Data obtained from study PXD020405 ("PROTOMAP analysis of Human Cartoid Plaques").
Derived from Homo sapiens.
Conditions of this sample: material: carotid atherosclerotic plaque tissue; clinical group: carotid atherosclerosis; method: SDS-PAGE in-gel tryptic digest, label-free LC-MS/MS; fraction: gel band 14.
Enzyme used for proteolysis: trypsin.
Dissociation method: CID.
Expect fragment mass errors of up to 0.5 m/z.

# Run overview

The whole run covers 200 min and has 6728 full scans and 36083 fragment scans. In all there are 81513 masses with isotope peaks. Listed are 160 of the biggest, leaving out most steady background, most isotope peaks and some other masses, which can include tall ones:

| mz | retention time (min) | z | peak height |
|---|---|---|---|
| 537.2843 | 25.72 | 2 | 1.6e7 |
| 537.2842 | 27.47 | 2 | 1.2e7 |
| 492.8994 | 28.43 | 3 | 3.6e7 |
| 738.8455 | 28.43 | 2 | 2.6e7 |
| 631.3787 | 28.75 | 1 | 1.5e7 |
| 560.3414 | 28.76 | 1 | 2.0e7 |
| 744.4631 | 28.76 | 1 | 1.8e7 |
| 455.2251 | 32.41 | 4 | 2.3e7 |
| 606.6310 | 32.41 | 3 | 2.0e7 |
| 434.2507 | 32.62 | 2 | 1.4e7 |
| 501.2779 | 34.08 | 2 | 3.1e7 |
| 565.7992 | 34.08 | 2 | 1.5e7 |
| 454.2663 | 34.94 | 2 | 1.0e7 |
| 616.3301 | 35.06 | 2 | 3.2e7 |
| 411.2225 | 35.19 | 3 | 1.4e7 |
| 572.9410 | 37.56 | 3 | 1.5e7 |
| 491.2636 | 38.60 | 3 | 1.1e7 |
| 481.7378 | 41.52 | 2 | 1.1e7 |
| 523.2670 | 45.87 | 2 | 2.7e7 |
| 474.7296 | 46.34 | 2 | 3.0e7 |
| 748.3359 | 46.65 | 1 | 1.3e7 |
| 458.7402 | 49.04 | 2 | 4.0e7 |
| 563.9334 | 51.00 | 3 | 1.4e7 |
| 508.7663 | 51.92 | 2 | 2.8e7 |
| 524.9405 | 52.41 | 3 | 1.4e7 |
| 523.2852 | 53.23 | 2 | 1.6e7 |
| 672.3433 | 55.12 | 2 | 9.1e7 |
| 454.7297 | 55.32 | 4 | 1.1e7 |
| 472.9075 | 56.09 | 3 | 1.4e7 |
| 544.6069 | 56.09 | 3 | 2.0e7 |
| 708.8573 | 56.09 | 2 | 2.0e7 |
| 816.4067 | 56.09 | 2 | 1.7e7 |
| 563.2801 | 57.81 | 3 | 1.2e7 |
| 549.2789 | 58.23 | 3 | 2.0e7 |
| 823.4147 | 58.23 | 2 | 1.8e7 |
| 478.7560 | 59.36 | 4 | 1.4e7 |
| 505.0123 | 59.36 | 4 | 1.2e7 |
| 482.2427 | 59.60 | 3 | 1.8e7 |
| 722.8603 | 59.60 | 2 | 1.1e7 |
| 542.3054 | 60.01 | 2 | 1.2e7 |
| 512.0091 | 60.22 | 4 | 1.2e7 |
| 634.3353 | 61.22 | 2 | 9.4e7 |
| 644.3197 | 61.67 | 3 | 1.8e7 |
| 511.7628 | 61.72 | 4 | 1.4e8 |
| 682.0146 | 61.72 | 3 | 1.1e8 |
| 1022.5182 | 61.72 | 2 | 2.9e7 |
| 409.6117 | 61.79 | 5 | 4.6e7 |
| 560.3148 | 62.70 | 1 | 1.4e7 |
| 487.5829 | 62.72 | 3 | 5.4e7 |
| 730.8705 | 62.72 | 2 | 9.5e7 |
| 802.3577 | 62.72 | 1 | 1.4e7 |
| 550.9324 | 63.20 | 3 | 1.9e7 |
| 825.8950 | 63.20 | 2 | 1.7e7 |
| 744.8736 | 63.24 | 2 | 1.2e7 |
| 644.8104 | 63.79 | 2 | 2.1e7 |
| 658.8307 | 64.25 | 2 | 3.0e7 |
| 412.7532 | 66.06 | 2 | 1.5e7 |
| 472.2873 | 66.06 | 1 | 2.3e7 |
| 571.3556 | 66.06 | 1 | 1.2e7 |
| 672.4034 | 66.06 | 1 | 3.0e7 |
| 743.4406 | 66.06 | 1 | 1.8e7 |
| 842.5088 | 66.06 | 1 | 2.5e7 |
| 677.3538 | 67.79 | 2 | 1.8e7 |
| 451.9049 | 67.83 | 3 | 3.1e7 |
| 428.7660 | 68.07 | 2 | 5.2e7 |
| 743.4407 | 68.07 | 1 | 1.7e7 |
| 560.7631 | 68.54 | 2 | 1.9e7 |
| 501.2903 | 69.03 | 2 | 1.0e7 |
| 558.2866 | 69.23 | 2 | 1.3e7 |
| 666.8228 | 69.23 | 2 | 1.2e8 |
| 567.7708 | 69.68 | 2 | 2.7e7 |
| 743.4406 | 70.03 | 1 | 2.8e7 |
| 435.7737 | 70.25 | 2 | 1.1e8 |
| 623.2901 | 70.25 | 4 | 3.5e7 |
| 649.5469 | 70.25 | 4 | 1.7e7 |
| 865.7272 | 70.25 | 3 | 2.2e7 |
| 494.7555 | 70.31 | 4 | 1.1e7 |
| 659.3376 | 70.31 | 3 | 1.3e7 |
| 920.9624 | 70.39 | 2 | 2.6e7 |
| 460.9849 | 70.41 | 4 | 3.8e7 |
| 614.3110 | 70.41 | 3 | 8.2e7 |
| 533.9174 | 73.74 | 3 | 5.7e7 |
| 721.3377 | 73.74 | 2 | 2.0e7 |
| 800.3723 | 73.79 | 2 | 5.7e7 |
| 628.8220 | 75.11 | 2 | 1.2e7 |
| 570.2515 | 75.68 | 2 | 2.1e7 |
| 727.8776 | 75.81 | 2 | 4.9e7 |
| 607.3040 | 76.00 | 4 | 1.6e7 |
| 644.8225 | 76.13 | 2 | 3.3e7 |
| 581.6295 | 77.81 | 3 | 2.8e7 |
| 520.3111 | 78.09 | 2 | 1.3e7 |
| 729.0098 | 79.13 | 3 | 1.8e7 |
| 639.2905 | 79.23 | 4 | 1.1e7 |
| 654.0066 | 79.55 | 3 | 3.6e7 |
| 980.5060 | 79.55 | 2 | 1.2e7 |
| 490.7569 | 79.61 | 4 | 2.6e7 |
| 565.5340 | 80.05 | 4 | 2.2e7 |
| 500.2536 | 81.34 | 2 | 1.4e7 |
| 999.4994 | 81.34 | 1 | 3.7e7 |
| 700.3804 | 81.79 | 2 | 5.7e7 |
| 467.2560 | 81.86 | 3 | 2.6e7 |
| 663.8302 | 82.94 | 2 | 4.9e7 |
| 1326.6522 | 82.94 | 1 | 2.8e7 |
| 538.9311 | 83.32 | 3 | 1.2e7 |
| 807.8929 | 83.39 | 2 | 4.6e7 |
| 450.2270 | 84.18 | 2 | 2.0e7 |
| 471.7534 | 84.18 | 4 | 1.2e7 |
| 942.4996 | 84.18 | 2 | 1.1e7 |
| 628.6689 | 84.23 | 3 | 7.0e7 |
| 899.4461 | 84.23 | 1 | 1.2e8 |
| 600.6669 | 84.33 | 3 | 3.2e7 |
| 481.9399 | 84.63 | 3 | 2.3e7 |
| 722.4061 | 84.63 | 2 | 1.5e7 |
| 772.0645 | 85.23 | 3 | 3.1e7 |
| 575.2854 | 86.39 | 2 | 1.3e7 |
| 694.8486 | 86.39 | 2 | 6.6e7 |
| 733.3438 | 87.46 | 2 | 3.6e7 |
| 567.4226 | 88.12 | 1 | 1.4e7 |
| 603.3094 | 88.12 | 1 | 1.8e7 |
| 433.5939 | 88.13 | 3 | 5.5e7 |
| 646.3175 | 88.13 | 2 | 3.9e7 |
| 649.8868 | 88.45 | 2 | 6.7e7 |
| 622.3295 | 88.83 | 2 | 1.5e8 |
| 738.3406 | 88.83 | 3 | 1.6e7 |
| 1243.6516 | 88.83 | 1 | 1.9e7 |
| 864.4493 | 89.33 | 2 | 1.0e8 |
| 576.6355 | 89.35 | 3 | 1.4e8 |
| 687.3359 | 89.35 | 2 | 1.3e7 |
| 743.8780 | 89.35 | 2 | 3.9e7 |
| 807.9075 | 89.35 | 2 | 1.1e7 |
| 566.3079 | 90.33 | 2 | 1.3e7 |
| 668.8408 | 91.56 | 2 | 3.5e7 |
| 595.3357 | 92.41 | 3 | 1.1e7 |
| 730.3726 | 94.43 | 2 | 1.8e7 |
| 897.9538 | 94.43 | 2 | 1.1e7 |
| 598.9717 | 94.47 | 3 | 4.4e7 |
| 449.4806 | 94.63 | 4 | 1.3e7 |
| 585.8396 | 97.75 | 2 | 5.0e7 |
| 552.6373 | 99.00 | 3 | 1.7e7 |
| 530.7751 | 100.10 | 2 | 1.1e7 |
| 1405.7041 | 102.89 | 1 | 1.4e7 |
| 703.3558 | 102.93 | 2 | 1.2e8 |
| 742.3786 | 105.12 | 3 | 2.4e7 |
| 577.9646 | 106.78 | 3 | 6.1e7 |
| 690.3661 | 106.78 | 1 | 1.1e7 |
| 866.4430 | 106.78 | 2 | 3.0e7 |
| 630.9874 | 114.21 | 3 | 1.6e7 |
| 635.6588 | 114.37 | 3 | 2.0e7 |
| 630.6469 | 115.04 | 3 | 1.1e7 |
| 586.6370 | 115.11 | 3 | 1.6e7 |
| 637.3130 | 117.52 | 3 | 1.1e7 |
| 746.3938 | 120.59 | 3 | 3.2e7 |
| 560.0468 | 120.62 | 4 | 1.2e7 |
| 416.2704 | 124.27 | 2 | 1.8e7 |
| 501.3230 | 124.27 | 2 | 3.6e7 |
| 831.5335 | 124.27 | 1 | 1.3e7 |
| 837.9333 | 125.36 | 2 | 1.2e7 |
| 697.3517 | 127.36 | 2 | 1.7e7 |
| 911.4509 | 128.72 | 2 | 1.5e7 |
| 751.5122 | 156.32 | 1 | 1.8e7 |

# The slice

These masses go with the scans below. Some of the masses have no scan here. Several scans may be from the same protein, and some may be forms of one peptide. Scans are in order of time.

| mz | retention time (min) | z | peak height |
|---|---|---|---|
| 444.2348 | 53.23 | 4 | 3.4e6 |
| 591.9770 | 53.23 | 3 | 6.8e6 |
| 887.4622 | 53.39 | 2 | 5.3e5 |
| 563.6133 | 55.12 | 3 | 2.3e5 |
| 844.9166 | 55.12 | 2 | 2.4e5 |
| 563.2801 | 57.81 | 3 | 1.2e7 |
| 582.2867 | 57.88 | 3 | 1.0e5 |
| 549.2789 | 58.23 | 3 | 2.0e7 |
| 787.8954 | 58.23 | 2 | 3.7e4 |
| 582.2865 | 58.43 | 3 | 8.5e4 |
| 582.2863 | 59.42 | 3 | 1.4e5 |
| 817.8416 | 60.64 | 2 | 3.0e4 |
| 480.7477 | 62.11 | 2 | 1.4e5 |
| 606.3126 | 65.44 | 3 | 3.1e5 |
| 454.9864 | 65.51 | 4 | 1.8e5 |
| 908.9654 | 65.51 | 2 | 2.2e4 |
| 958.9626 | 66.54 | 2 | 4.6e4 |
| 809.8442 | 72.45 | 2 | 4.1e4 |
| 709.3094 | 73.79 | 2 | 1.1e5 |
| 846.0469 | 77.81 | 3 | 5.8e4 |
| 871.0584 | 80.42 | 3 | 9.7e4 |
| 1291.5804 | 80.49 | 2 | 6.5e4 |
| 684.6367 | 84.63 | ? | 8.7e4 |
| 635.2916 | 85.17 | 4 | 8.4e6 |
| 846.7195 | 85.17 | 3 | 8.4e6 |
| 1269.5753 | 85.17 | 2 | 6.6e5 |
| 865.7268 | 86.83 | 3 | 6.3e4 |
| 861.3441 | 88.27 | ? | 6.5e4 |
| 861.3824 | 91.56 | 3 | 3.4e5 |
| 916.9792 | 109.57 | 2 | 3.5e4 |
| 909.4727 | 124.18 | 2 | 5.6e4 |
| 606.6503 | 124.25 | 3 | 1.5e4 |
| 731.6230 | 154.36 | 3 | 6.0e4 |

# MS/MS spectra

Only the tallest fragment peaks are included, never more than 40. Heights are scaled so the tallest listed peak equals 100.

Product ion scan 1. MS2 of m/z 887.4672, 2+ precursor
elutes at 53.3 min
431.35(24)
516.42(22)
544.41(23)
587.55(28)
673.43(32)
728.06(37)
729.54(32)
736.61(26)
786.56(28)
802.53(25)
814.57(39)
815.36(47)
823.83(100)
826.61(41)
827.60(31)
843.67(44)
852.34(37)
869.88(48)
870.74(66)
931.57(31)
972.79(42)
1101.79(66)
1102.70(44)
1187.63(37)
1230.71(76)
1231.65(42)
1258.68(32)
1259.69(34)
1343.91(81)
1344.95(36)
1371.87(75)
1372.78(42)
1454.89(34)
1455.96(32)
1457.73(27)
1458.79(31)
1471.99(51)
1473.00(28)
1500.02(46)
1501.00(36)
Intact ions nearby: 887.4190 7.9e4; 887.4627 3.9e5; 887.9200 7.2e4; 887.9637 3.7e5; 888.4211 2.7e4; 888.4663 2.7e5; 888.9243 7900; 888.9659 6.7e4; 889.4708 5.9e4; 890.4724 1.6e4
Proposed peptide: C(+57.02)K(+14.02)QLEEEQQALQKK (prob. 90%)
Ion assignments: 431.35 b3; 516.42 y4 or a4; 544.41 b4; 587.55 y5; 673.43 b5; 736.61 y12(2+); 802.53 b6; 814.57 b13(2+); 843.67 y7; 931.57 b7; 972.79 y8; 1101.79 y9; 1102.70 y9 M+1; 1187.63 b9; 1230.71 y10; 1231.65 y10 M+1; 1258.68 b10; 1343.91 y11; 1344.95 y11 M+1; 1371.87 b11; 1372.78 b11 M+1; 1471.99 y12; 1473.00 y12 M+1; 1500.02 b12; 1501.00 b12 M+1

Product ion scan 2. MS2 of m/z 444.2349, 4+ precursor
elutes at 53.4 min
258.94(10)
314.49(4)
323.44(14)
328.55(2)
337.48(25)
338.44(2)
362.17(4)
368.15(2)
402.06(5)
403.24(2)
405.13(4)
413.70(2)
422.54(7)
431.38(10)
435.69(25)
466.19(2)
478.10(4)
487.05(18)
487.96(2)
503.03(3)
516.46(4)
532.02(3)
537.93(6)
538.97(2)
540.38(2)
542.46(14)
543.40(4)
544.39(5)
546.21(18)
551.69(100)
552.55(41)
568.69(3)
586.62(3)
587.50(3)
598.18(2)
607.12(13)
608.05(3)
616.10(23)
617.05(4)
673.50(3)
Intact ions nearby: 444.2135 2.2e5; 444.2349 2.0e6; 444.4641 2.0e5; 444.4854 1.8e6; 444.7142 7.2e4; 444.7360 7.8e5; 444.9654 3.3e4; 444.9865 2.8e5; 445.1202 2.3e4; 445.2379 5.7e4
Same neutral mass as scan 1, in a different charge state and at about the same time. Shared peaks include scan 1's b3, b4 and b5.
Proposed peptide: C(+57.02)K(+14.02)QLEEEQQALQKK (prob. 80%)
Ion assignments: 258.94 y4(2+); 337.48 b5(2+); 422.54 y7(2+); 431.38 b3; 487.05 y8(2+); 516.46 y4; 542.46 y9-H2O(2+); 544.39 b4; 551.69 y9(2+); 607.12 y10-H2O(2+); 616.10 y10(2+); 673.50 b5

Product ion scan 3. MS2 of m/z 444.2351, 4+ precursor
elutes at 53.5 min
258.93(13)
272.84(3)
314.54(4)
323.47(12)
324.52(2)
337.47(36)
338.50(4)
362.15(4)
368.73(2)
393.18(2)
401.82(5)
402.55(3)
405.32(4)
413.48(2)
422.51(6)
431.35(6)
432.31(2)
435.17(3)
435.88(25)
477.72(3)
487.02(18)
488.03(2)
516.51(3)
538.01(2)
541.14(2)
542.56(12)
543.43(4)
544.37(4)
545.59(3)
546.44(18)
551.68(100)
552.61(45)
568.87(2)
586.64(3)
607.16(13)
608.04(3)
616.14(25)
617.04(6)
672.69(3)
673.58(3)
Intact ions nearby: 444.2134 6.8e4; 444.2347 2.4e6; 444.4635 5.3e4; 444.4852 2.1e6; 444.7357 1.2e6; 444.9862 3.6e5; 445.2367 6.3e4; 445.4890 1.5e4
Proposed peptide: C(+57.02)K(+14.02)QLEEEQQALQKK (prob. 85%)
Ion assignments: 258.93 y4(2+); 337.47 b5(2+); 431.35 b3; 432.31 b3 M+1; 487.02 y8(2+); 542.56 y9-H2O(2+); 551.68 y9(2+); 607.16 y10-H2O(2+) or y10-NH3(2+); 616.14 y10(2+)

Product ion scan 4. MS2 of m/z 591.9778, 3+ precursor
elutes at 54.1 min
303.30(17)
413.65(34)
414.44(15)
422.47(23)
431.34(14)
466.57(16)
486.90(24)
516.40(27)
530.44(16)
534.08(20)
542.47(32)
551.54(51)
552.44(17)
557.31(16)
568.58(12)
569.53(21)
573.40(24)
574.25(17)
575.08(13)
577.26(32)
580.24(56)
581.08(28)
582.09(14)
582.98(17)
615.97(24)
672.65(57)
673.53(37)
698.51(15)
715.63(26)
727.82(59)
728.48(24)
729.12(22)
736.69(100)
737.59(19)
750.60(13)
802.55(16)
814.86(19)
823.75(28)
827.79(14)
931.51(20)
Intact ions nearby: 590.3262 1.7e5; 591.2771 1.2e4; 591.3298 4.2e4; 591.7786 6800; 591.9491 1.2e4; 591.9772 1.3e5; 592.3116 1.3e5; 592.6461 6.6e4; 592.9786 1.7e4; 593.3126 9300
The same neutral mass as scan 3, in a different charge state. The peaks in common include scan 3's b3, y8(2+), y9(2+) and y10(2+).
Proposed peptide: C(+57.02)K(+14.02)QLEEEQQALQKK (prob. 85%)
Ion assignments: 303.30 b2; 422.47 y7(2+); 431.34 b3; 466.57 b7(2+); 486.90 y8(2+); 516.40 y4; 530.44 b8(2+); 551.54 y9(2+); 569.53 y5-H2O; 615.97 y10(2+); 672.65 y11(2+); 698.51 y6-NH3; 715.63 y6; 736.69 y12(2+); 750.60 b12(2+); 802.55 b6; 814.86 b13(2+); 931.51 b7

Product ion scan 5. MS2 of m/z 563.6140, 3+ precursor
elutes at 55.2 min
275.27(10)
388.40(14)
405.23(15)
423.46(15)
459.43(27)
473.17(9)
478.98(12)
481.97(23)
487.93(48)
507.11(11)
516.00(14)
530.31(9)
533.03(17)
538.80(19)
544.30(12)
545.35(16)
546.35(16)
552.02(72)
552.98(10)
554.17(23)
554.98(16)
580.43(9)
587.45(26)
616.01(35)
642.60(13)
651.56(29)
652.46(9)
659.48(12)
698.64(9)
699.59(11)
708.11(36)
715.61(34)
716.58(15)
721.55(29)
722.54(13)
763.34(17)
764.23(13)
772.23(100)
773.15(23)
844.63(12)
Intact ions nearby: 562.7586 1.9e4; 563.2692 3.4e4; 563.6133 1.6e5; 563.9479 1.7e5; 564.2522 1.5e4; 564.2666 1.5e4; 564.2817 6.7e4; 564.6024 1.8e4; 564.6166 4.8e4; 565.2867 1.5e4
Proposed peptide: C(+57.02)KQLEE(+57.02)EQQALQK (prob. 45%); else C(+57.02)KQLE(+57.02)EEQQALQK (prob. 20%); else C(+57.02)KQLEEE(+57.02)QQALQK (prob. 5%)
The doubt is over which residue is modified.
Ion assignments (first sequence): 275.27 y2; 388.40 y3; 459.43 y4; 478.98 b7-H2O(2+); 487.93 b7(2+); 516.00 y8(2+); 530.31 b4; 552.02 b8(2+); 580.43 y9(2+); 587.45 y5; 616.01 b9(2+); 651.56 b10(2+); 659.48 b5; 708.11 b11(2+); 715.61 y6; 716.58 y6 M+1; 772.23 b12(2+); 844.63 y7

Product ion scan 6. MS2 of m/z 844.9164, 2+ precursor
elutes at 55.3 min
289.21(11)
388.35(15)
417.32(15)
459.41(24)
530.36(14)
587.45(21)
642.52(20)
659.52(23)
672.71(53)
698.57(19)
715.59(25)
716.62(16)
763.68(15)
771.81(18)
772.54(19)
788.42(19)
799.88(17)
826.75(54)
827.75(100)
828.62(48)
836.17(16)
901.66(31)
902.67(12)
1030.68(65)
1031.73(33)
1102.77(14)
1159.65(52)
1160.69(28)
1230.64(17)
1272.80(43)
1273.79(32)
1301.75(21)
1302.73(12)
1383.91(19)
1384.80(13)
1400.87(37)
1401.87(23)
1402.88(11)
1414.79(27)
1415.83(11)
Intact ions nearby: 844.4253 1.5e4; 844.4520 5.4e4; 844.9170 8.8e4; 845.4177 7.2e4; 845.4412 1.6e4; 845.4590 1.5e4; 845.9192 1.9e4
Proposed peptide: C(+57.02)KQLEEE(+57.02)QQALQK (prob. 75%)
Ion assignments: 289.21 b2; 388.35 y3; 417.32 b3; 459.41 y4; 530.36 b4; 587.45 y5; 642.52 b5-NH3; 659.52 b5; 698.57 y6-NH3; 715.59 y6; 788.42 b6; 836.17 prec-H2O(2+); 901.66 y7; 902.67 y7 M+1; 1030.68 y8; 1031.73 y8 M+1; 1102.77 b8; 1159.65 y9; 1160.69 y9 M+1; 1230.64 b9; 1272.80 y10; 1273.79 y10 M+1; 1301.75 b10; 1302.73 b10 M+1; 1383.91 y11-NH3; 1384.80 y11-NH3 M+1; 1400.87 y11; 1401.87 y11 M+1; 1414.79 b11; 1415.83 b11 M+1

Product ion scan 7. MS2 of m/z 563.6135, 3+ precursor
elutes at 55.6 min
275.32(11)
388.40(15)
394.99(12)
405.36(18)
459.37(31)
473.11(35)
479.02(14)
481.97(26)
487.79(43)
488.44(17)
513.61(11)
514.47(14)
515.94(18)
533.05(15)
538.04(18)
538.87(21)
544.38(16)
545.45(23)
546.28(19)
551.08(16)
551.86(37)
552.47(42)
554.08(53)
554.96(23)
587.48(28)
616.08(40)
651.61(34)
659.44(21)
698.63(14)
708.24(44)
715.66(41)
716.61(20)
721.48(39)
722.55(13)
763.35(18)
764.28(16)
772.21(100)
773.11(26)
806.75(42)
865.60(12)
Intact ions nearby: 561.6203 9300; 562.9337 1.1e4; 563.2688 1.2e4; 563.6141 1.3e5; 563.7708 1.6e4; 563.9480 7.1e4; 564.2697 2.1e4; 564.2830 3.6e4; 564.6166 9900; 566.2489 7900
Proposed peptide: C(+57.02)KQLEEE(+57.02)QQALQK (prob. 45%); else C(+57.02)KQLEE(+57.02)EQQALQK (prob. 20%)
The doubt is over which residue is modified.
Ion assignments (first sequence): 275.32 y2; 388.40 y3; 394.99 b6(2+); 459.37 y4; 479.02 b7-H2O(2+); 487.79 b7(2+); 515.94 y8(2+); 551.86 b8(2+); 587.48 y5; 616.08 b9(2+); 651.61 b10(2+); 659.44 b5; 708.24 b11(2+); 715.66 y6; 716.61 y6 M+1; 772.21 b12(2+)

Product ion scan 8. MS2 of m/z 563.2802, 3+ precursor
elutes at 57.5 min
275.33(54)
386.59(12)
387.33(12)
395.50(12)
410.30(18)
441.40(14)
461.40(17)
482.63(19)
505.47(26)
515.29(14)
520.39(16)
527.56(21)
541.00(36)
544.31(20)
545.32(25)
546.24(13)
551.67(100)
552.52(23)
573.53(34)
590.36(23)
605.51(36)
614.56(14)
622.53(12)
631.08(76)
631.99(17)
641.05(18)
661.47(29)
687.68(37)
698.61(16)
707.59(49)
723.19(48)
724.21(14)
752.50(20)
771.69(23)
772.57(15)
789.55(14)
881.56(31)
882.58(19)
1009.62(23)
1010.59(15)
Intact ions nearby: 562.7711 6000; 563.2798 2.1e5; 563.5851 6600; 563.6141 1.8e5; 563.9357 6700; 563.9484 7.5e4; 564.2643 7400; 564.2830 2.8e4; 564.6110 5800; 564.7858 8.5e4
Proposed peptide: ENAIDRAEQAEADKK (prob. 50%); else ENALDRAEQAEADKK (prob. 50%)
Mass alone cannot separate the I and L versions.
Ion assignments (first sequence): 275.33 y2; 395.50 y7(2+); 410.30 b4-H2O; 441.40 b8-H2O(2+); 461.40 y4; 482.63 y13(3+); 505.47 b9-H2O(2+); 541.00 b10-H2O(2+); 573.53 y10(2+); 590.36 y5; 605.51 b11-H2O(2+); 614.56 b11(2+); 631.08 y11(2+); 641.05 b12-H2O(2+); 661.47 y6; 687.68 y12(2+); 698.61 b13-H2O(2+); 707.59 b13(2+); 723.19 y13(2+); 752.50 b7-H2O; 771.69 b14(2+); 789.55 y7

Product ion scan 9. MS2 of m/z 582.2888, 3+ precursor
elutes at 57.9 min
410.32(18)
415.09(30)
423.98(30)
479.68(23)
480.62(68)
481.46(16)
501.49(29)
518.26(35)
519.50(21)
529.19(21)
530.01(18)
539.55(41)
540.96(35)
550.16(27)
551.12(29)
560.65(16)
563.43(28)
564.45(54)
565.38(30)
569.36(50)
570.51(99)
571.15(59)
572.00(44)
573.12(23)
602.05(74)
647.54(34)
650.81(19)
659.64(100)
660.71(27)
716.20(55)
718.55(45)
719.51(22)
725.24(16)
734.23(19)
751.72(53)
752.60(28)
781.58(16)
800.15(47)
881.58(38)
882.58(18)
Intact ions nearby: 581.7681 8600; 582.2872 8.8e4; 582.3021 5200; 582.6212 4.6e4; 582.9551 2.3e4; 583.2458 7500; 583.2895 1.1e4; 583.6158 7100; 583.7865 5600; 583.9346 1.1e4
Proposed peptide: ENAIDRAEQAEAD(+57.02)KK (prob. 30%); else ENALDRAEQAEAD(+57.02)KK (prob. 30%); else ENAIDRAEQAEADK(+57.02)K (prob. 5%)
Ion assignments (first sequence): 410.32 b4-H2O; 423.98 y7(2+); 501.49 y4-NH3 or y13(3+); 518.26 y4; 539.55 y14(3+); 550.16 b10(2+); 602.05 y10(2+); 647.54 y5; 659.64 y11(2+); 716.20 y12(2+); 718.55 y6; 719.51 y6 M+1; 751.72 y13(2+); 800.15 b14(2+)

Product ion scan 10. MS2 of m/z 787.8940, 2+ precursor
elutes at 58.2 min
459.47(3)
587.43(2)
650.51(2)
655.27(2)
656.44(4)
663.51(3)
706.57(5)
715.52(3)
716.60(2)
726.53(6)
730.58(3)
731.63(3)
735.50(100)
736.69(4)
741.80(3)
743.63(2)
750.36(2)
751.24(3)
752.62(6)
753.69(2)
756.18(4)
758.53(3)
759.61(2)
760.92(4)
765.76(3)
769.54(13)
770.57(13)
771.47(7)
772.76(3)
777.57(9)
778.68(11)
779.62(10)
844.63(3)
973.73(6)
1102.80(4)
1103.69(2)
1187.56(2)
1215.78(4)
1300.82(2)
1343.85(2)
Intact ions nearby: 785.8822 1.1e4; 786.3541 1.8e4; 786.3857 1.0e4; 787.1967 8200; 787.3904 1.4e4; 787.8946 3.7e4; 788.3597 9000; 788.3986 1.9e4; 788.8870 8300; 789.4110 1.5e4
Proposed peptide: CKQLEEEQQALQK (prob. 99%)
Ion assignments: 459.47 y4; 587.43 y5; 715.52 y6; 731.63 b6; 778.68 prec-H2O(2+); 844.63 y7; 973.73 y8; 1102.80 y9; 1103.69 y9 M+1; 1215.78 y10; 1300.82 b11; 1343.85 y11

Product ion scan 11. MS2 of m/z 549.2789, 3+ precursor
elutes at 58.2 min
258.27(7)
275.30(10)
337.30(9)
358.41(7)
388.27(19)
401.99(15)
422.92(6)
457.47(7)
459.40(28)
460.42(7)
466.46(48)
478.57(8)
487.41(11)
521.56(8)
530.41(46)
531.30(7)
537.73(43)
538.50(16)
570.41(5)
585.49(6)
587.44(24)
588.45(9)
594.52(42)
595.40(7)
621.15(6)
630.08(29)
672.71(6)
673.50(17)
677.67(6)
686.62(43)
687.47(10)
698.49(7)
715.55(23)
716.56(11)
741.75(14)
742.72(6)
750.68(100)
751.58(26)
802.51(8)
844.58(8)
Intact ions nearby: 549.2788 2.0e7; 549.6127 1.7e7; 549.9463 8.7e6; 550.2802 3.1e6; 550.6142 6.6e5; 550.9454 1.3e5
Relative to scan 10, this peptide measures about 71.04 Da heavier. Shared peaks include scan 10's y4, y5, y6 and y7. Moved by the same mass: that scan's b6 to 802.51.
Proposed peptide: C(+57.02)KQLE(+14.02)EEQQALQK (prob. 55%); else C(+57.02)K(+14.02)QLEEEQQALQK (prob. 30%)
The doubt is over which residue is modified.
Ion assignments (first sequence): 258.27 y2-NH3; 275.30 y2; 337.30 b5(2+); 358.41 y6(2+); 388.27 y3; 401.99 b6(2+); 422.92 y7(2+); 457.47 b7-H2O(2+); 459.40 y4; 460.42 y4 M+1; 466.46 b7(2+); 487.41 y8(2+); 521.56 b8-H2O(2+); 530.41 b4 or b8(2+); 570.41 y5-NH3; 585.49 b9-H2O(2+); 587.44 y5; 588.45 y5 M+1; 594.52 b9(2+); 630.08 b10(2+); 673.50 b5; 686.62 b11(2+); 698.49 y6-NH3; 715.55 y6; 716.56 y6 M+1; 750.68 b12(2+); 802.51 b6; 844.58 y7

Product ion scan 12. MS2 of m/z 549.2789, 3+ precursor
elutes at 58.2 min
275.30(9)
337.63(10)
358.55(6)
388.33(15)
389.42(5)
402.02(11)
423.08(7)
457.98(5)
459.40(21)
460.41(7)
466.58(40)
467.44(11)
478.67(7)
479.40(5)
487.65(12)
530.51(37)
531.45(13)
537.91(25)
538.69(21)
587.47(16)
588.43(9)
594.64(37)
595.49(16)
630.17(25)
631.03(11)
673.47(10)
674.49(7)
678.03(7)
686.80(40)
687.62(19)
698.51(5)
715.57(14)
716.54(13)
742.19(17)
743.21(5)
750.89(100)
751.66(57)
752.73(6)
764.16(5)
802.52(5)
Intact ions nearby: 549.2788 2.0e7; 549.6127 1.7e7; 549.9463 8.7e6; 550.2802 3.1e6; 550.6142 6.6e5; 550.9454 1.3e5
Proposed peptide: C(+57.02)KQLE(+14.02)EEQQALQK (prob. 50%); else C(+57.02)K(+14.02)QLEEEQQALQK (prob. 30%); else C(+57.02)KQLEE(+14.02)EQQALQK (prob. 10%)
The doubt is over which residue is modified.
Ion assignments (first sequence): 275.30 y2; 358.55 y6(2+); 388.33 y3; 389.42 y3 M+1; 402.02 b6(2+); 423.08 y7(2+); 459.40 y4; 460.41 y4 M+1; 466.58 b7(2+); 487.65 y8(2+); 530.51 b8(2+); 587.47 y5; 594.64 b9(2+); 630.17 b10(2+); 673.47 b5; 686.80 b11(2+); 698.51 y6-NH3; 715.57 y6; 802.52 b6

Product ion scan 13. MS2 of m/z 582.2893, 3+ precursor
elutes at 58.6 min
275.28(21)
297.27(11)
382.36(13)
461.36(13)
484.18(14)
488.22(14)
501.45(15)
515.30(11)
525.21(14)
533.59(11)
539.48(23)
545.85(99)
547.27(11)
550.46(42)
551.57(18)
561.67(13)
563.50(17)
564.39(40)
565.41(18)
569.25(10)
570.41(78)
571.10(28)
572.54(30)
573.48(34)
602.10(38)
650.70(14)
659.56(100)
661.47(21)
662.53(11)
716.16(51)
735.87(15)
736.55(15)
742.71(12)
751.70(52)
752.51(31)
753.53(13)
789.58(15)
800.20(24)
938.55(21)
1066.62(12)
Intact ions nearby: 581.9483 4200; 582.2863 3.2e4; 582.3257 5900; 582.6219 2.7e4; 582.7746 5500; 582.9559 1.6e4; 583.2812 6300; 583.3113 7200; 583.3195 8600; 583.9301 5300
Proposed peptide: ENAIDRAE(+57.02)QAEADKK (prob. 40%); else ENALDRAE(+57.02)QAEADKK (prob. 40%); else ENAID(+57.02)RAEQAEADKK (prob. 5%)
Ion assignments (first sequence): 275.28 y2; 297.27 b3-H2O; 461.36 y4; 488.22 y8(2+); 501.45 y13(3+); 539.48 y14(3+); 602.10 y10(2+); 659.56 y11(2+); 661.47 y6; 662.53 y6 M+1; 716.16 y12(2+); 735.87 b13(2+); 742.71 y13-H2O(2+); 751.70 y13(2+); 789.58 y7; 800.20 b14(2+); 938.55 b8-H2O; 1066.62 b9-H2O

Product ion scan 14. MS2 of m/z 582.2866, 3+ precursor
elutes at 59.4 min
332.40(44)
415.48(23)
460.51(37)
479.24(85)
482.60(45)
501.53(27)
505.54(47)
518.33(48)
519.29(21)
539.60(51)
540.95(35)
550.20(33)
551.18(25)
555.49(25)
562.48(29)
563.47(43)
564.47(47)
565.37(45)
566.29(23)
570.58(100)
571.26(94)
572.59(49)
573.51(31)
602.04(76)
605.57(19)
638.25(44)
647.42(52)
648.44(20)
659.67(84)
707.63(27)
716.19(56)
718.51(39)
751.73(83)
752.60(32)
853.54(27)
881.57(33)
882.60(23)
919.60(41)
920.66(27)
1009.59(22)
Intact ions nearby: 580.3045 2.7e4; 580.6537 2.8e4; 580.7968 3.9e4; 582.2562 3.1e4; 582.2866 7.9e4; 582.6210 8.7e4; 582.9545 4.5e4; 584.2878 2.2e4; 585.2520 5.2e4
Proposed peptide: ENAIDRAEQAEADK(+57.02)K (prob. 30%); else ENALDRAEQAEADK(+57.02)K (prob. 30%); else ENAIDRAEQAEAD(+57.02)KK (prob. 15%)
Ion assignments (first sequence): 332.40 y2; 501.53 y13(3+) or y4-NH3; 518.33 y4; 519.29 y4 M+1; 539.60 y14(3+); 550.20 b10(2+); 602.04 y10(2+); 605.57 b11-H2O(2+); 647.42 y5; 648.44 y5 M+1; 659.67 y11(2+); 707.63 b13(2+); 716.19 y12(2+); 718.51 y6; 751.73 y13(2+); 1009.59 b9-H2O

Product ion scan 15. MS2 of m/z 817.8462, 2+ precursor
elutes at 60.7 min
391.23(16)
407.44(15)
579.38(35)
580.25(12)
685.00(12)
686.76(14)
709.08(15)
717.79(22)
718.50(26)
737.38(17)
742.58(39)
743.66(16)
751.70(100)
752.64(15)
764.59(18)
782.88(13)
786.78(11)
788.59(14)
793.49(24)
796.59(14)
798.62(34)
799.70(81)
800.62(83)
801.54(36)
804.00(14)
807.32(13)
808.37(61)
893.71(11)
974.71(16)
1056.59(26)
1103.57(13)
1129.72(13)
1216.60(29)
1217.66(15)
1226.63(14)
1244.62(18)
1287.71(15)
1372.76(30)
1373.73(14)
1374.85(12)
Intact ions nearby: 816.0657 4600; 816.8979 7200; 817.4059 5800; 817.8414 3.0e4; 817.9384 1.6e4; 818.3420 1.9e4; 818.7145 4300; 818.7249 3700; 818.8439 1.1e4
Proposed peptide: SLM(+15.99)ASEEEYSTKED (prob. 99%)
Ion assignments: 391.23 y3; 579.38 y5; 580.25 y5 M+1; 709.08 y12-H2O(2+); 742.58 y6; 743.66 y6 M+1; 751.70 b13(2+); 764.59 b7; 808.37 prec-H2O(2+); 1056.59 b9; 1129.72 y9; 1216.60 y10; 1217.66 y10 M+1; 1226.63 b11-H2O; 1244.62 b11; 1287.71 y11; 1372.76 b12; 1373.73 b12 M+1

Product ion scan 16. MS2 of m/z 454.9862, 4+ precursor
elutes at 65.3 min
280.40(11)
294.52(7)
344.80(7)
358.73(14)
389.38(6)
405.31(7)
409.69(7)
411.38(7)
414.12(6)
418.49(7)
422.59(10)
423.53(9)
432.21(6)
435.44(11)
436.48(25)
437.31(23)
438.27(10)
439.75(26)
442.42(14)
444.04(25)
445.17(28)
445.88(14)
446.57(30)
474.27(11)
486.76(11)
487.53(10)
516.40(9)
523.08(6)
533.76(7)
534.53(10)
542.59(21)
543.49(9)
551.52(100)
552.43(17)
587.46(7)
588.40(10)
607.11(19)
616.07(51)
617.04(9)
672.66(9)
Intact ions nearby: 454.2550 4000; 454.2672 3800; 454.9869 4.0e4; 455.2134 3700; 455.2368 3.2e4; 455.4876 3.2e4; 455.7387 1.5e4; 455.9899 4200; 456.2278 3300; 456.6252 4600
Relative to scan 4, this peptide measures about 43.00 Da heavier. Shared peaks include that scan's y4, y7(2+), y8(2+), y9(2+) and y11(2+). Moved by the same mass: scan 4's b3 to 474.27.
Proposed peptide: (+57.02)-C(+57.02)KQLEEEQQALQKK (prob. 65%); else C(+57.02)K(+57.02)QLEEEQQALQKK (prob. 15%); else C(+57.02)KQLE(+57.02)EEQQALQKK (prob. 5%)
The doubt is over which residue is modified.
Ion assignments (first sequence): 422.59 y7(2+); 474.27 b3; 486.76 y8(2+); 516.40 y4; 551.52 y9(2+); 616.07 y10(2+) or b9(2+); 672.66 y11(2+)

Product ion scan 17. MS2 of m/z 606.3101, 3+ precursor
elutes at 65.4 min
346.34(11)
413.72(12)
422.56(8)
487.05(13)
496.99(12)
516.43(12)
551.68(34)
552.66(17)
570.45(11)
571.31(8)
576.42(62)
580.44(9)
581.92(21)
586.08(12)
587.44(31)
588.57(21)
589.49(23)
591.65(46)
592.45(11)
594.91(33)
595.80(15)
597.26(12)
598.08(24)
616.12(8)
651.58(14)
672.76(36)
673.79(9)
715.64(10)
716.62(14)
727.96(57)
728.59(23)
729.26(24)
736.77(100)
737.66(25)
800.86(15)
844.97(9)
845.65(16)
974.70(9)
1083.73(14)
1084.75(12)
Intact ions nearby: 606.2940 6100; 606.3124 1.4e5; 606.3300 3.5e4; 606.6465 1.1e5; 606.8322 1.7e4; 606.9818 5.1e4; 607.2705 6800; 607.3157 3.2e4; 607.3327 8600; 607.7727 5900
Compared with scan 1, this peptide measures about 42.99 Da heavier. Recurring here: that scan's y12(2+). Shifted by that mass: scan 1's b5 to 716.62, b6 to 845.65, b7 to 974.70.
Proposed peptide: (+57.02)-C(+57.02)KQLEEEQQALQKK (prob. 75%); else C(+57.02)K(+57.02)QLEEEQQALQKK (prob. 10%)
The doubt is over which residue is modified.
Ion assignments (first sequence): 346.34 b2; 422.56 y7(2+); 487.05 y8(2+); 516.43 y4; 551.68 y9(2+); 570.45 b4-NH3 or y5-NH3; 587.44 y5 or b4; 651.58 b10(2+); 672.76 y11(2+); 715.64 y6; 716.62 b5; 736.77 y12(2+); 800.86 y13(2+); 845.65 b6; 974.70 b7

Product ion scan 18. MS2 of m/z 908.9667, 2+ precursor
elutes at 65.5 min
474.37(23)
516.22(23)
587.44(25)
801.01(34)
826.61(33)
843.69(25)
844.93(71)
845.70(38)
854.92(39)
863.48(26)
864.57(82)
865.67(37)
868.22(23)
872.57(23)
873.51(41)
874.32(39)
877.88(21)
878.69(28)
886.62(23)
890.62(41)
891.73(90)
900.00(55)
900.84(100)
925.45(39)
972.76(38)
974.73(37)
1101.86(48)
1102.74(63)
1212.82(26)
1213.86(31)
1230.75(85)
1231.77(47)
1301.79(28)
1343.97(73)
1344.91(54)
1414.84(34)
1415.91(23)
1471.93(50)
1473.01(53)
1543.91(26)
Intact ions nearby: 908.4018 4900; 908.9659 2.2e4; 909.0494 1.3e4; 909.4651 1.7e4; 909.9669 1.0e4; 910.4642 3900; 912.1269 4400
Relative to scan 1, this peptide measures about 43.00 Da heavier. Shared peaks include scan 1's y7, y8, y9, y11 and y12. Shifted by that mass: scan 1's b3 to 474.37, b7 to 974.73, b10 to 1301.79, b11 to 1414.84.
Proposed peptide: (+57.02)-C(+57.02)KQLEEEQQALQKK (prob. 70%); else C(+57.02)K(+57.02)QLEEEQQALQKK (prob. 5%)
The doubt is over which residue is modified.
Ion assignments (first sequence): 474.37 b3; 587.44 b4 or y5; 843.69 y7; 900.00 prec-H2O(2+); 972.76 y8; 974.73 b7; 1101.86 y9; 1102.74 b8; 1212.82 b9-H2O or y10-H2O; 1230.75 y10 or b9; 1301.79 b10; 1343.97 y11; 1344.91 y11 M+1; 1414.84 b11; 1415.91 b11 M+1; 1471.93 y12; 1473.01 y12 M+1

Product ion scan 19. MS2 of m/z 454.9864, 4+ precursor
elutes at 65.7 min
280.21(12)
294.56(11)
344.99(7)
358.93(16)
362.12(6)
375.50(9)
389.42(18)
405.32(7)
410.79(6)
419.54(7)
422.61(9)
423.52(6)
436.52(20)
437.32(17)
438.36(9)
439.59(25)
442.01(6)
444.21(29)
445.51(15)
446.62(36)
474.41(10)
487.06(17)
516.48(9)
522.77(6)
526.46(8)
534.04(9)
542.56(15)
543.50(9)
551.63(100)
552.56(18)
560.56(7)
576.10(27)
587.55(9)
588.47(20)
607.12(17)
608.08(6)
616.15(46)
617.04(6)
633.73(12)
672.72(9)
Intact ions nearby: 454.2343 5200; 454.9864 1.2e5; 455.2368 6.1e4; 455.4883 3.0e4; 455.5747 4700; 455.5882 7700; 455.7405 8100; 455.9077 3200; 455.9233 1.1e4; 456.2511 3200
Relative to scan 4, this peptide measures about 43.00 Da heavier. Recurring here: scan 4's y4, y7(2+), y8(2+), y9(2+) and y11(2+). Shifted by that mass: that scan's b3 to 474.41.
Proposed peptide: (+57.02)-C(+57.02)KQLEEEQQALQKK (prob. 50%); else C(+57.02)K(+57.02)QLEEEQQALQKK (prob. 10%); else C(+57.02)KQLE(+57.02)EEQQALQKK (prob. 5%)
The doubt is over which residue is modified.
Ion assignments (first sequence): 294.56 b4(2+) or y5(2+); 422.61 y7(2+); 474.41 b3; 487.06 y8(2+); 516.48 y4; 551.63 y9(2+); 587.55 y5 or b4; 607.12 b9-H2O(2+) or y10-H2O(2+); 616.15 y10(2+) or b9(2+); 672.72 y11(2+)

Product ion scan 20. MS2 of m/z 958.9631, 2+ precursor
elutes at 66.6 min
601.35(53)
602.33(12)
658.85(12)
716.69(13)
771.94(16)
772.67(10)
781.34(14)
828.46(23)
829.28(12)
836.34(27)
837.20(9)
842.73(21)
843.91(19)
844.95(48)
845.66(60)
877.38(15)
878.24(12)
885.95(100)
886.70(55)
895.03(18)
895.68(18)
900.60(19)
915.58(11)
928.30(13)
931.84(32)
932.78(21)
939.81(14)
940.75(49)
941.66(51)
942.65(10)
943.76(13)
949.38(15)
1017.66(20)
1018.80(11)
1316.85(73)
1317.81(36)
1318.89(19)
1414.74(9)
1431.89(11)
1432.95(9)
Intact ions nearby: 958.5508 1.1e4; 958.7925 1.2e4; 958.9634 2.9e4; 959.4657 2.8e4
Proposed peptide: LDKEN(+0.98)AIDRAEQAEADK (prob. 45%); else LDKEN(+0.98)ALDRAEQAEADK (prob. 45%)
Mass alone cannot separate the I and L versions.
Ion assignments (first sequence): 601.35 b5; 602.33 b5 M+1; 716.69 y13(2+); 781.34 y14(2+); 844.95 y15(2+); 900.60 b8; 1017.66 y9; 1018.80 y9 M+1; 1316.85 y12; 1317.81 y12 M+1; 1414.74 y13-NH3; 1431.89 y13; 1432.95 y13 M+1

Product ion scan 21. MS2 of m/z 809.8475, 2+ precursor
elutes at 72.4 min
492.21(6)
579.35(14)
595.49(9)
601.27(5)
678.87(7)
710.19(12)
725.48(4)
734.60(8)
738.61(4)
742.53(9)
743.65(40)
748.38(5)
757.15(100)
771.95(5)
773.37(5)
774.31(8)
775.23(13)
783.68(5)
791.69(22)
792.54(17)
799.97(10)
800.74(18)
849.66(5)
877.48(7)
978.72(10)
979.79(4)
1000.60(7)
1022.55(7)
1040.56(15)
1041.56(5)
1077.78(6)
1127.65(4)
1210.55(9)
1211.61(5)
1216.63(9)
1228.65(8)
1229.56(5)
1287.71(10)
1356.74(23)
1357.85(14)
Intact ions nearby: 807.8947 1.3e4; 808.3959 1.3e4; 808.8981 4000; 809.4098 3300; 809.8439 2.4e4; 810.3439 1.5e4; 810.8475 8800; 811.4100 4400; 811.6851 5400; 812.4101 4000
Compared with scan 15, this peptide measures about 16.00 Da lighter. Shared peaks include that scan's y5, y6, y10 and y11. Moved by the same mass, divided by the ion's charge: scan 15's b7 to 748.38, b9 to 1040.56, b11 to 1228.65, b12 to 1356.74, b13(2+) to 743.65.
Proposed peptide: SLMASEEEYSTKED (prob. 99%)
Ion assignments: 579.35 y5; 601.27 b6-H2O; 710.19 y12(2+); 725.48 y6-NH3; 742.53 y6; 743.65 b13(2+); 748.38 b7; 800.74 prec-H2O(2+); 877.48 b8; 1000.60 y8; 1022.55 b9-H2O; 1040.56 b9; 1041.56 b9 M+1; 1127.65 b10; 1210.55 b11-H2O; 1216.63 y10; 1228.65 b11; 1229.56 b11 M+1; 1287.71 y11; 1356.74 b12; 1357.85 b12 M+1

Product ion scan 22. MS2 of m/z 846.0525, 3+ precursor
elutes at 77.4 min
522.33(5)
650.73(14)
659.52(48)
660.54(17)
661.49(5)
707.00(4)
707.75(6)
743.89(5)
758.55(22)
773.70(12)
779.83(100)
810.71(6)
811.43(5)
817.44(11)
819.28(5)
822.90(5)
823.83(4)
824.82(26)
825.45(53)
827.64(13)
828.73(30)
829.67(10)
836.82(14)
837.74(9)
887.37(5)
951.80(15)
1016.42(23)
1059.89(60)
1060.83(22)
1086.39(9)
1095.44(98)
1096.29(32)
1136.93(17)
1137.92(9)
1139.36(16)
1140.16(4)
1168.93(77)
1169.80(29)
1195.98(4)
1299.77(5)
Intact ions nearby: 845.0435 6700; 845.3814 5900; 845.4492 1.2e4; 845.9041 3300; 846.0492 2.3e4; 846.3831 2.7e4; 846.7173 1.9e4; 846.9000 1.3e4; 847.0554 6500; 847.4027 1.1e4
Proposed peptide: no reliable match

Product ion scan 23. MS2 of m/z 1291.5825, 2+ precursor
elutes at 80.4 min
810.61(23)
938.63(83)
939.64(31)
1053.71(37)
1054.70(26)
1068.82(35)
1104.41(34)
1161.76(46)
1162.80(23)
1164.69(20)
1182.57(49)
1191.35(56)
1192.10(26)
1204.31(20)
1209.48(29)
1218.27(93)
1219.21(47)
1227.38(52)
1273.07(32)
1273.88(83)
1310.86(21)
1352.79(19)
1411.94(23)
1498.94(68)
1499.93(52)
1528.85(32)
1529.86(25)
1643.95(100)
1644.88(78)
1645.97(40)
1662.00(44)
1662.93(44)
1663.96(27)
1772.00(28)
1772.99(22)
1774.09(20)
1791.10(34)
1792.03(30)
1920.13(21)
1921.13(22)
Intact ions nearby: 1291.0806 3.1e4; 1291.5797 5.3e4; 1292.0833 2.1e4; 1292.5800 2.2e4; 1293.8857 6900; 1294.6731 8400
Proposed peptide: SLM(+15.99)AS(+27.99)EEEYSTKEDKYEEEIK (prob. 30%); else (+27.99)-SLM(+15.99)ASEEEYSTKEDKYEEEIK (prob. 25%); else S(+27.99)LM(+15.99)ASEEEYSTKEDKYEEEIK (prob. 20%)
The doubt is over which residue is modified.
Ion assignments (first sequence): 810.61 y6; 938.63 y7; 939.64 y7 M+1; 1053.71 y8; 1054.70 y8 M+1; 1164.69 y9-H2O; 1310.86 y10; 1411.94 y11; 1498.94 y12; 1499.93 y12 M+1; 1529.86 b13; 1662.00 y13; 1662.93 y13 M+1; 1791.10 y14; 1792.03 y14 M+1; 1920.13 y15; 1921.13 y15 M+1

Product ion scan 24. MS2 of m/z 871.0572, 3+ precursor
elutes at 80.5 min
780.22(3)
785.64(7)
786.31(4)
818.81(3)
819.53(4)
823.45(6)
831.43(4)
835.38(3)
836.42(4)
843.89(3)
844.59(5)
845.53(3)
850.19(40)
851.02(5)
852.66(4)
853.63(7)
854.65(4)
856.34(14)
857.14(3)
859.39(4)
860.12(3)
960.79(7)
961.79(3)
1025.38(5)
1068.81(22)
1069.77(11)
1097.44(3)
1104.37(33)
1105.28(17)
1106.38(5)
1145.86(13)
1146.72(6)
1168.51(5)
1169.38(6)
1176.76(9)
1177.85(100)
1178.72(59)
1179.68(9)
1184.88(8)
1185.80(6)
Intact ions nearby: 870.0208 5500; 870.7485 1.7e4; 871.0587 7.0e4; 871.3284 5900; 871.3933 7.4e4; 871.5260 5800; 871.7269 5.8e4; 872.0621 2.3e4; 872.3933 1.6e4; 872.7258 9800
Proposed peptide: (+57.02)-SLM(+15.99)ASEEEYSTKEDKYEEEIK (prob. 30%)
Ion assignments: 831.43 y13(2+); 1068.81 y17(2+); 1104.37 y18(2+); 1176.76 b19(2+); 1177.85 y19(2+)

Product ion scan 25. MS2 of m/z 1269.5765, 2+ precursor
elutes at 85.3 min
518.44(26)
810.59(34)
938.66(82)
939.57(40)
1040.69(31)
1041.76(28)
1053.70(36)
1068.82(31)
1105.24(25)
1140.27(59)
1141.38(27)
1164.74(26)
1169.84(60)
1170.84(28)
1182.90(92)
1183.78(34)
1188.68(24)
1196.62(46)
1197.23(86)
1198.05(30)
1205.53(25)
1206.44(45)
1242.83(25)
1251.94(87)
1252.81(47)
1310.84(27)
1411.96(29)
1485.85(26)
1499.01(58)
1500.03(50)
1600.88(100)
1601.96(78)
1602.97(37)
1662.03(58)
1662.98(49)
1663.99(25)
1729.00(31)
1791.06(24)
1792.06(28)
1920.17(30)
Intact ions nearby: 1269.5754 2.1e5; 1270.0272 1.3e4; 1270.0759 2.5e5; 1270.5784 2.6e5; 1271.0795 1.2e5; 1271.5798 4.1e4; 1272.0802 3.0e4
Against scan 21, this peptide measures about 919.46 Da heavier. Recurring here: that scan's b9. Shifted by that mass, divided by the ion's charge: scan 21's y5 to 1499.01 (y12 here), y6 to 1662.03 (y13 here), y8 to 1920.17 (y15 here), y12(2+) to 1169.84 (y19(2+) here).
Proposed peptide: SLMASEEEYSTKEDKYEEEIK (prob. 99%)
Ion assignments: 518.44 y4; 810.59 y6; 938.66 y7; 939.57 y7 M+1; 1040.69 b9; 1053.70 y8; 1068.82 y17(2+); 1140.27 b19(2+); 1164.74 y9-H2O; 1169.84 y19(2+); 1182.90 y9; 1183.78 y9 M+1; 1310.84 y10; 1411.96 y11; 1485.85 b13; 1499.01 y12; 1500.03 y12 M+1; 1600.88 b14; 1601.96 b14 M+1; 1662.03 y13; 1662.98 y13 M+1; 1729.00 b15; 1791.06 y14; 1792.06 y14 M+1; 1920.17 y15

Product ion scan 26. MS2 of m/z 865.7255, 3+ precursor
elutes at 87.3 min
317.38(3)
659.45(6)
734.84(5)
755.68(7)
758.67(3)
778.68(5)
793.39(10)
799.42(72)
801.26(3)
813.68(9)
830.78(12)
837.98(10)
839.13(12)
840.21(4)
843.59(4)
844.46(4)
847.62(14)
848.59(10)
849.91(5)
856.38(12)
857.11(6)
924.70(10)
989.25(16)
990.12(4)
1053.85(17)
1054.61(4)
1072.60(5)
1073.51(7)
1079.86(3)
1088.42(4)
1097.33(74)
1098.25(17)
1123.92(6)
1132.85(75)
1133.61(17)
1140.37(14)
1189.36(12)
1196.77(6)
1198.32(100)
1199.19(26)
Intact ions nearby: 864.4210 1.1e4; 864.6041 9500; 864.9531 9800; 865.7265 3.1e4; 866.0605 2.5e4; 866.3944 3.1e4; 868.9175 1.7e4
Proposed peptide: none found

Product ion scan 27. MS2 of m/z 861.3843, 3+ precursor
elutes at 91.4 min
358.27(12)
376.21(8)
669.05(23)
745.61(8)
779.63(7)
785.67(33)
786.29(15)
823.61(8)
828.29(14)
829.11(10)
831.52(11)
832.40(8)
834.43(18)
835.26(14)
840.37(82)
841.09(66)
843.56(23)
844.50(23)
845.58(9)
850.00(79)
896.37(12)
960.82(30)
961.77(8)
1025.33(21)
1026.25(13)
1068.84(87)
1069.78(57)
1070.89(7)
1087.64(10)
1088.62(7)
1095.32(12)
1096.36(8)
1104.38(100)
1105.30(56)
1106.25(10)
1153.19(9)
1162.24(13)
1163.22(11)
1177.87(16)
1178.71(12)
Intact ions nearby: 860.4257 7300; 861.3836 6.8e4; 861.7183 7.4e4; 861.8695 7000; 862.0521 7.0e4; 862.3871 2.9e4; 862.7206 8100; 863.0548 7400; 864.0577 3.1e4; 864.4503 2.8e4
Proposed peptide: (+27.99)-SLM(+15.99)ASEEEYSTKEDKYEEEIK (prob. 20%); else S(+27.99)LM(+15.99)ASEEEYSTKEDKYEEEIK (prob. 20%)
The doubt is over which residue is modified.
Ion assignments (first sequence): 358.27 b3-H2O; 376.21 b3; 785.67 y19(3+); 831.52 y13(2+); 896.37 y14(2+); 960.82 y15(2+); 1025.33 y16(2+); 1068.84 y17(2+); 1104.38 y18(2+); 1153.19 b19-H2O(2+); 1162.24 b19(2+); 1177.87 y19(2+)

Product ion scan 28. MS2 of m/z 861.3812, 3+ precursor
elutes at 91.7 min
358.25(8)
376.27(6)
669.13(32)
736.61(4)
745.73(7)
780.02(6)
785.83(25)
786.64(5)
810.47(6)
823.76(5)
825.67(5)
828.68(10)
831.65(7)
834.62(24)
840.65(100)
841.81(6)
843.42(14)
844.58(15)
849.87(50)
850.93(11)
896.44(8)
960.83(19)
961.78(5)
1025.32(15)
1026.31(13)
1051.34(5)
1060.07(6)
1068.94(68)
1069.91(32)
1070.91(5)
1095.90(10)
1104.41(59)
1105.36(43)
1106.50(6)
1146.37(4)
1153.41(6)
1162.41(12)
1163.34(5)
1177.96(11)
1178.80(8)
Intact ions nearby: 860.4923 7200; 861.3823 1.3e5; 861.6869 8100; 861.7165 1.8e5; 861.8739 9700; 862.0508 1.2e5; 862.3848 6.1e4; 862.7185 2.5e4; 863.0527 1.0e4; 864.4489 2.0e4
Proposed peptide: (+27.99)-SLM(+15.99)ASEEEYSTKEDKYEEEIK (prob. 20%); else S(+27.99)LM(+15.99)ASEEEYSTKEDKYEEEIK (prob. 15%)
The doubt is over which residue is modified.
Ion assignments (first sequence): 358.25 b3-H2O; 376.27 b3; 736.61 y18(3+); 810.47 y6; 831.65 y13(2+); 960.83 y15(2+); 1025.32 y16(2+); 1068.94 y17(2+); 1104.41 y18(2+); 1162.41 b19(2+); 1177.96 y19(2+)

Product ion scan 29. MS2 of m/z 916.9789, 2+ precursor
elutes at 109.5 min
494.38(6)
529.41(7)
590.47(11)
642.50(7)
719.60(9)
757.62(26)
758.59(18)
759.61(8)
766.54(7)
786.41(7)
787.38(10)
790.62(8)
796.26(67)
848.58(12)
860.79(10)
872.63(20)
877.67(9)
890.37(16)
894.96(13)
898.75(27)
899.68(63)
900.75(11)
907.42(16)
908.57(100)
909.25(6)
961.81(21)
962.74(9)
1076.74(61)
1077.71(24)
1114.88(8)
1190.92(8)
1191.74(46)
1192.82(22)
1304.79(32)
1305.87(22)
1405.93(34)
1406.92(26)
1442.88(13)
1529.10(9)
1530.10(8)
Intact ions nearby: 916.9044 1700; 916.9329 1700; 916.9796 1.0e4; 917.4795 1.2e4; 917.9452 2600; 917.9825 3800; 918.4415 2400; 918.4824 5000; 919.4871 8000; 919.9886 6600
Proposed peptide: LEK(+57.02)TIDDLEETLASAK (prob. 50%); else LE(+57.02)KTIDDLEETLASAK (prob. 15%); else (+57.02)-LEKTIDDLEETLASAK (prob. 10%)
The doubt is over which residue is modified.
Ion assignments (first sequence): 529.41 b4; 590.47 y6; 642.50 b5; 719.60 y7; 757.62 b6; 796.26 y14(2+); 848.58 y8; 860.79 y15(2+); 872.63 b7; 961.81 y9; 962.74 y9 M+1; 1076.74 y10; 1077.71 y10 M+1; 1114.88 b9; 1191.74 y11; 1192.82 y11 M+1; 1304.79 y12; 1305.87 y12 M+1; 1405.93 y13; 1406.92 y13 M+1

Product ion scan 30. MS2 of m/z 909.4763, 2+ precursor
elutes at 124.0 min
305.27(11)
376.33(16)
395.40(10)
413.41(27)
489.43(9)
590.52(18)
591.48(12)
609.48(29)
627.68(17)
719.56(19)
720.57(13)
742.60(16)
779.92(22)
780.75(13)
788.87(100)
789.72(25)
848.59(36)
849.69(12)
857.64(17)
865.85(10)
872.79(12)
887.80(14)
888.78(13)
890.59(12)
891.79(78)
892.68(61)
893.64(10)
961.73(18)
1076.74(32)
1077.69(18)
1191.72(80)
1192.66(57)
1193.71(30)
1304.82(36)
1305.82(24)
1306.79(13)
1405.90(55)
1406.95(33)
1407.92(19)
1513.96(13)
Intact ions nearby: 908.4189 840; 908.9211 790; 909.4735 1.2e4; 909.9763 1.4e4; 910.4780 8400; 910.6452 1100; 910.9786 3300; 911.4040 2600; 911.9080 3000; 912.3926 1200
Proposed peptide: LEK(+42.01)TIDDLEETLASAK (prob. 90%)
Ion assignments: 305.27 y3; 376.33 y4; 395.40 b3-H2O; 413.41 b3; 489.43 y5; 590.52 y6; 609.48 b5-H2O; 627.68 b5; 719.56 y7; 742.60 b6; 788.87 y14(2+); 848.59 y8; 849.69 y8 M+1; 857.64 b7; 961.73 y9; 1076.74 y10; 1077.69 y10 M+1; 1191.72 y11; 1192.66 y11 M+1; 1304.82 y12; 1305.82 y12 M+1; 1405.90 y13; 1406.95 y13 M+1; 1513.96 b13

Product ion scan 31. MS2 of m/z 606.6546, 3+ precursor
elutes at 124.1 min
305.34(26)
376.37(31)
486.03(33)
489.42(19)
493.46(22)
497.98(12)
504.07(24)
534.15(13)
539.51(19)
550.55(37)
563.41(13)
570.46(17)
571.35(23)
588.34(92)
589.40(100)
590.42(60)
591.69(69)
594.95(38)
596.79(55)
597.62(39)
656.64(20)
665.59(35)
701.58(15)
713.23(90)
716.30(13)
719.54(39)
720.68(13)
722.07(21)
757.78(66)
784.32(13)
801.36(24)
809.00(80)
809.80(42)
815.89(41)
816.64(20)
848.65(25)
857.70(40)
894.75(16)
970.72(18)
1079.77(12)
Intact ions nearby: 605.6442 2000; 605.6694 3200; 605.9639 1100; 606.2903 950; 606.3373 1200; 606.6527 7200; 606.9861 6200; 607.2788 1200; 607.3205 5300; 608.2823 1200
Same neutral mass as scan 30, at another charge and at about the same time. Shared peaks include scan 30's b7, y3, y4, y5, y7 and y8.
Proposed peptide: LEK(+42.01)TIDDLEETLASAK (prob. 75%)
Ion assignments: 305.34 y3; 376.37 y4; 486.03 b8(2+); 489.42 y5; 550.55 b9(2+); 596.79 y11(2+); 656.64 b11-H2O(2+); 665.59 b11(2+); 701.58 y7-H2O; 719.54 y7; 720.68 y7 M+1; 722.07 b12(2+); 757.78 b13(2+); 801.36 b14(2+); 848.65 y8; 857.70 b7; 970.72 b8

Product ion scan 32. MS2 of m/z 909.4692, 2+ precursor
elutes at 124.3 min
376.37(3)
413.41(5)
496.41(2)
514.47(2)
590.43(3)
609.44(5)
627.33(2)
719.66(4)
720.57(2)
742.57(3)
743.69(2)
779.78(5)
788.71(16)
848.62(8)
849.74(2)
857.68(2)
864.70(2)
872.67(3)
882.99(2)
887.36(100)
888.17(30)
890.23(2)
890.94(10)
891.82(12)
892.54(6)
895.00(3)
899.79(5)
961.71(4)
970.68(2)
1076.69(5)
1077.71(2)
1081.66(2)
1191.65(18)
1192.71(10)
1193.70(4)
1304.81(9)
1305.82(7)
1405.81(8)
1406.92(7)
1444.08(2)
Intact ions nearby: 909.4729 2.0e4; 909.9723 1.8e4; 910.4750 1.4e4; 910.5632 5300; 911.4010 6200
Same precursor as scan 30 and at about the same time. The peaks in common include scan 30's y7, y8, y9, y10, y11, y12, y13 and y14(2+).
Proposed peptide: LEK(+42.01)TIDDLEETLASAK (prob. 90%)
Ion assignments: 376.37 y4; 413.41 b3; 496.41 b4-H2O; 514.47 b4; 590.43 y6; 609.44 b5-H2O; 719.66 y7; 720.57 y7 M+1; 742.57 b6; 788.71 y14(2+); 848.62 y8; 849.74 y8 M+1; 857.68 b7; 961.71 y9; 970.68 b8; 1076.69 y10; 1077.71 y10 M+1; 1081.66 b9-H2O; 1191.65 y11; 1192.71 y11 M+1; 1304.81 y12; 1305.82 y12 M+1; 1405.81 y13; 1406.92 y13 M+1

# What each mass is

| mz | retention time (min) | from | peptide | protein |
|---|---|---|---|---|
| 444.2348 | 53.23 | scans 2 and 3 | C(+57.02)K(+14.02)QLEEEQQALQKK | TPM2 |
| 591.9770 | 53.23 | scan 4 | C(+57.02)K(+14.02)QLEEEQQALQKK | TPM2 |
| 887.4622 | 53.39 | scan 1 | C(+57.02)K(+14.02)QLEEEQQALQKK | TPM2 |
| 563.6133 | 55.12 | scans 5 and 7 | C(+57.02)KQLEEE(+57.02)QQALQK (only a guess) | TPM2, if the peptide is right |
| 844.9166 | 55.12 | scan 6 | C(+57.02)KQLEEE(+57.02)QQALQK (uncertain) | TPM2, if the peptide is right |
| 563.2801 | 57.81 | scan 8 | ENAIDRAEQAEADKK (I or L uncertain) | TPM2 (or a close relative) |
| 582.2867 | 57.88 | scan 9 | ENAIDRAEQAEAD(+57.02)KK (only a guess) | TPM2 (or a close relative), if the peptide is right |
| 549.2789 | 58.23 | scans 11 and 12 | C(+57.02)KQLE(+14.02)EEQQALQK (site uncertain) | TPM2 |
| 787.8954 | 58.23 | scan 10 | CKQLEEEQQALQK | TPM2 |
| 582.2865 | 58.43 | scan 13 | ENAIDRAE(+57.02)QAEADKK (site uncertain) | TPM2 (or a close relative) |
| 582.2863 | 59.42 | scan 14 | ENAIDRAEQAEADK(+57.02)K (only a guess) | TPM2 (or a close relative), if the peptide is right |
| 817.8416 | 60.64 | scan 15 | SLM(+15.99)ASEEEYSTKED | a variant or close relative of TPM2 |
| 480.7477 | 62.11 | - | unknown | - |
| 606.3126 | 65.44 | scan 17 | (+57.02)-C(+57.02)KQLEEEQQALQKK (site uncertain) | TPM2 |
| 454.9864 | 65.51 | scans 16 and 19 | (+57.02)-C(+57.02)KQLEEEQQALQKK (site uncertain) | TPM2 |
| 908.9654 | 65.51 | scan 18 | (+57.02)-C(+57.02)KQLEEEQQALQKK (uncertain) | TPM2, if the peptide is right |
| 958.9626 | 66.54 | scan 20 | LDKEN(+0.98)AIDRAEQAEADK (I or L uncertain) | TPM2 (or a close relative) |
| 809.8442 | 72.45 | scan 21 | SLMASEEEYSTKED | a variant or close relative of TPM2 |
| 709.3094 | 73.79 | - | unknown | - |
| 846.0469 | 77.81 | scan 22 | unknown | - |
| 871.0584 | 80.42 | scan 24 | (+57.02)-SLM(+15.99)ASEEEYSTKEDKYEEEIK (only a guess) | a variant or close relative of TPM2, if the peptide is right |
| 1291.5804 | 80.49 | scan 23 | SLM(+15.99)AS(+27.99)EEEYSTKEDKYEEEIK (only a guess) | a variant or close relative of TPM2, if the peptide is right |
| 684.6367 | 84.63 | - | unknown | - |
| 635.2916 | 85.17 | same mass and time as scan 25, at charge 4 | SLMASEEEYSTKEDKYEEEIK | a variant or close relative of TPM2 |
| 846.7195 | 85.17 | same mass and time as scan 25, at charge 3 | SLMASEEEYSTKEDKYEEEIK | a variant or close relative of TPM2 |
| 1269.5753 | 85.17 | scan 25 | SLMASEEEYSTKEDKYEEEIK | a variant or close relative of TPM2 |
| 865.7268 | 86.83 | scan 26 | unknown | - |
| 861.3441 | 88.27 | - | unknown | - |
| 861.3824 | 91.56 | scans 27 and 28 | (+27.99)-SLM(+15.99)ASEEEYSTKEDKYEEEIK (only a guess) | a variant or close relative of TPM2, if the peptide is right |
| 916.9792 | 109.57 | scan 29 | LEK(+57.02)TIDDLEETLASAK (only a guess) | a variant or close relative of TPM2, if the peptide is right |
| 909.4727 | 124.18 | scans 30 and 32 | LEK(+42.01)TIDDLEETLASAK | a variant or close relative of TPM2 |
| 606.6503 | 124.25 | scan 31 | LEK(+42.01)TIDDLEETLASAK (uncertain) | a variant or close relative of TPM2, if the peptide is right |
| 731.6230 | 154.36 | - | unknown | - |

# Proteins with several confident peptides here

- Scans 1, 3, 4, 8, 10, 11, 12, 13, 15, 16, 17, 20, 21, 25, 30 and 32: 7 peptides of Tropomyosin beta chain (TPM2, P07951) or of its close relatives. Scans 2, 5, 6, 7, 9, 14, 18, 19, 23, 24, 27, 28, 29 and 31 may belong here too.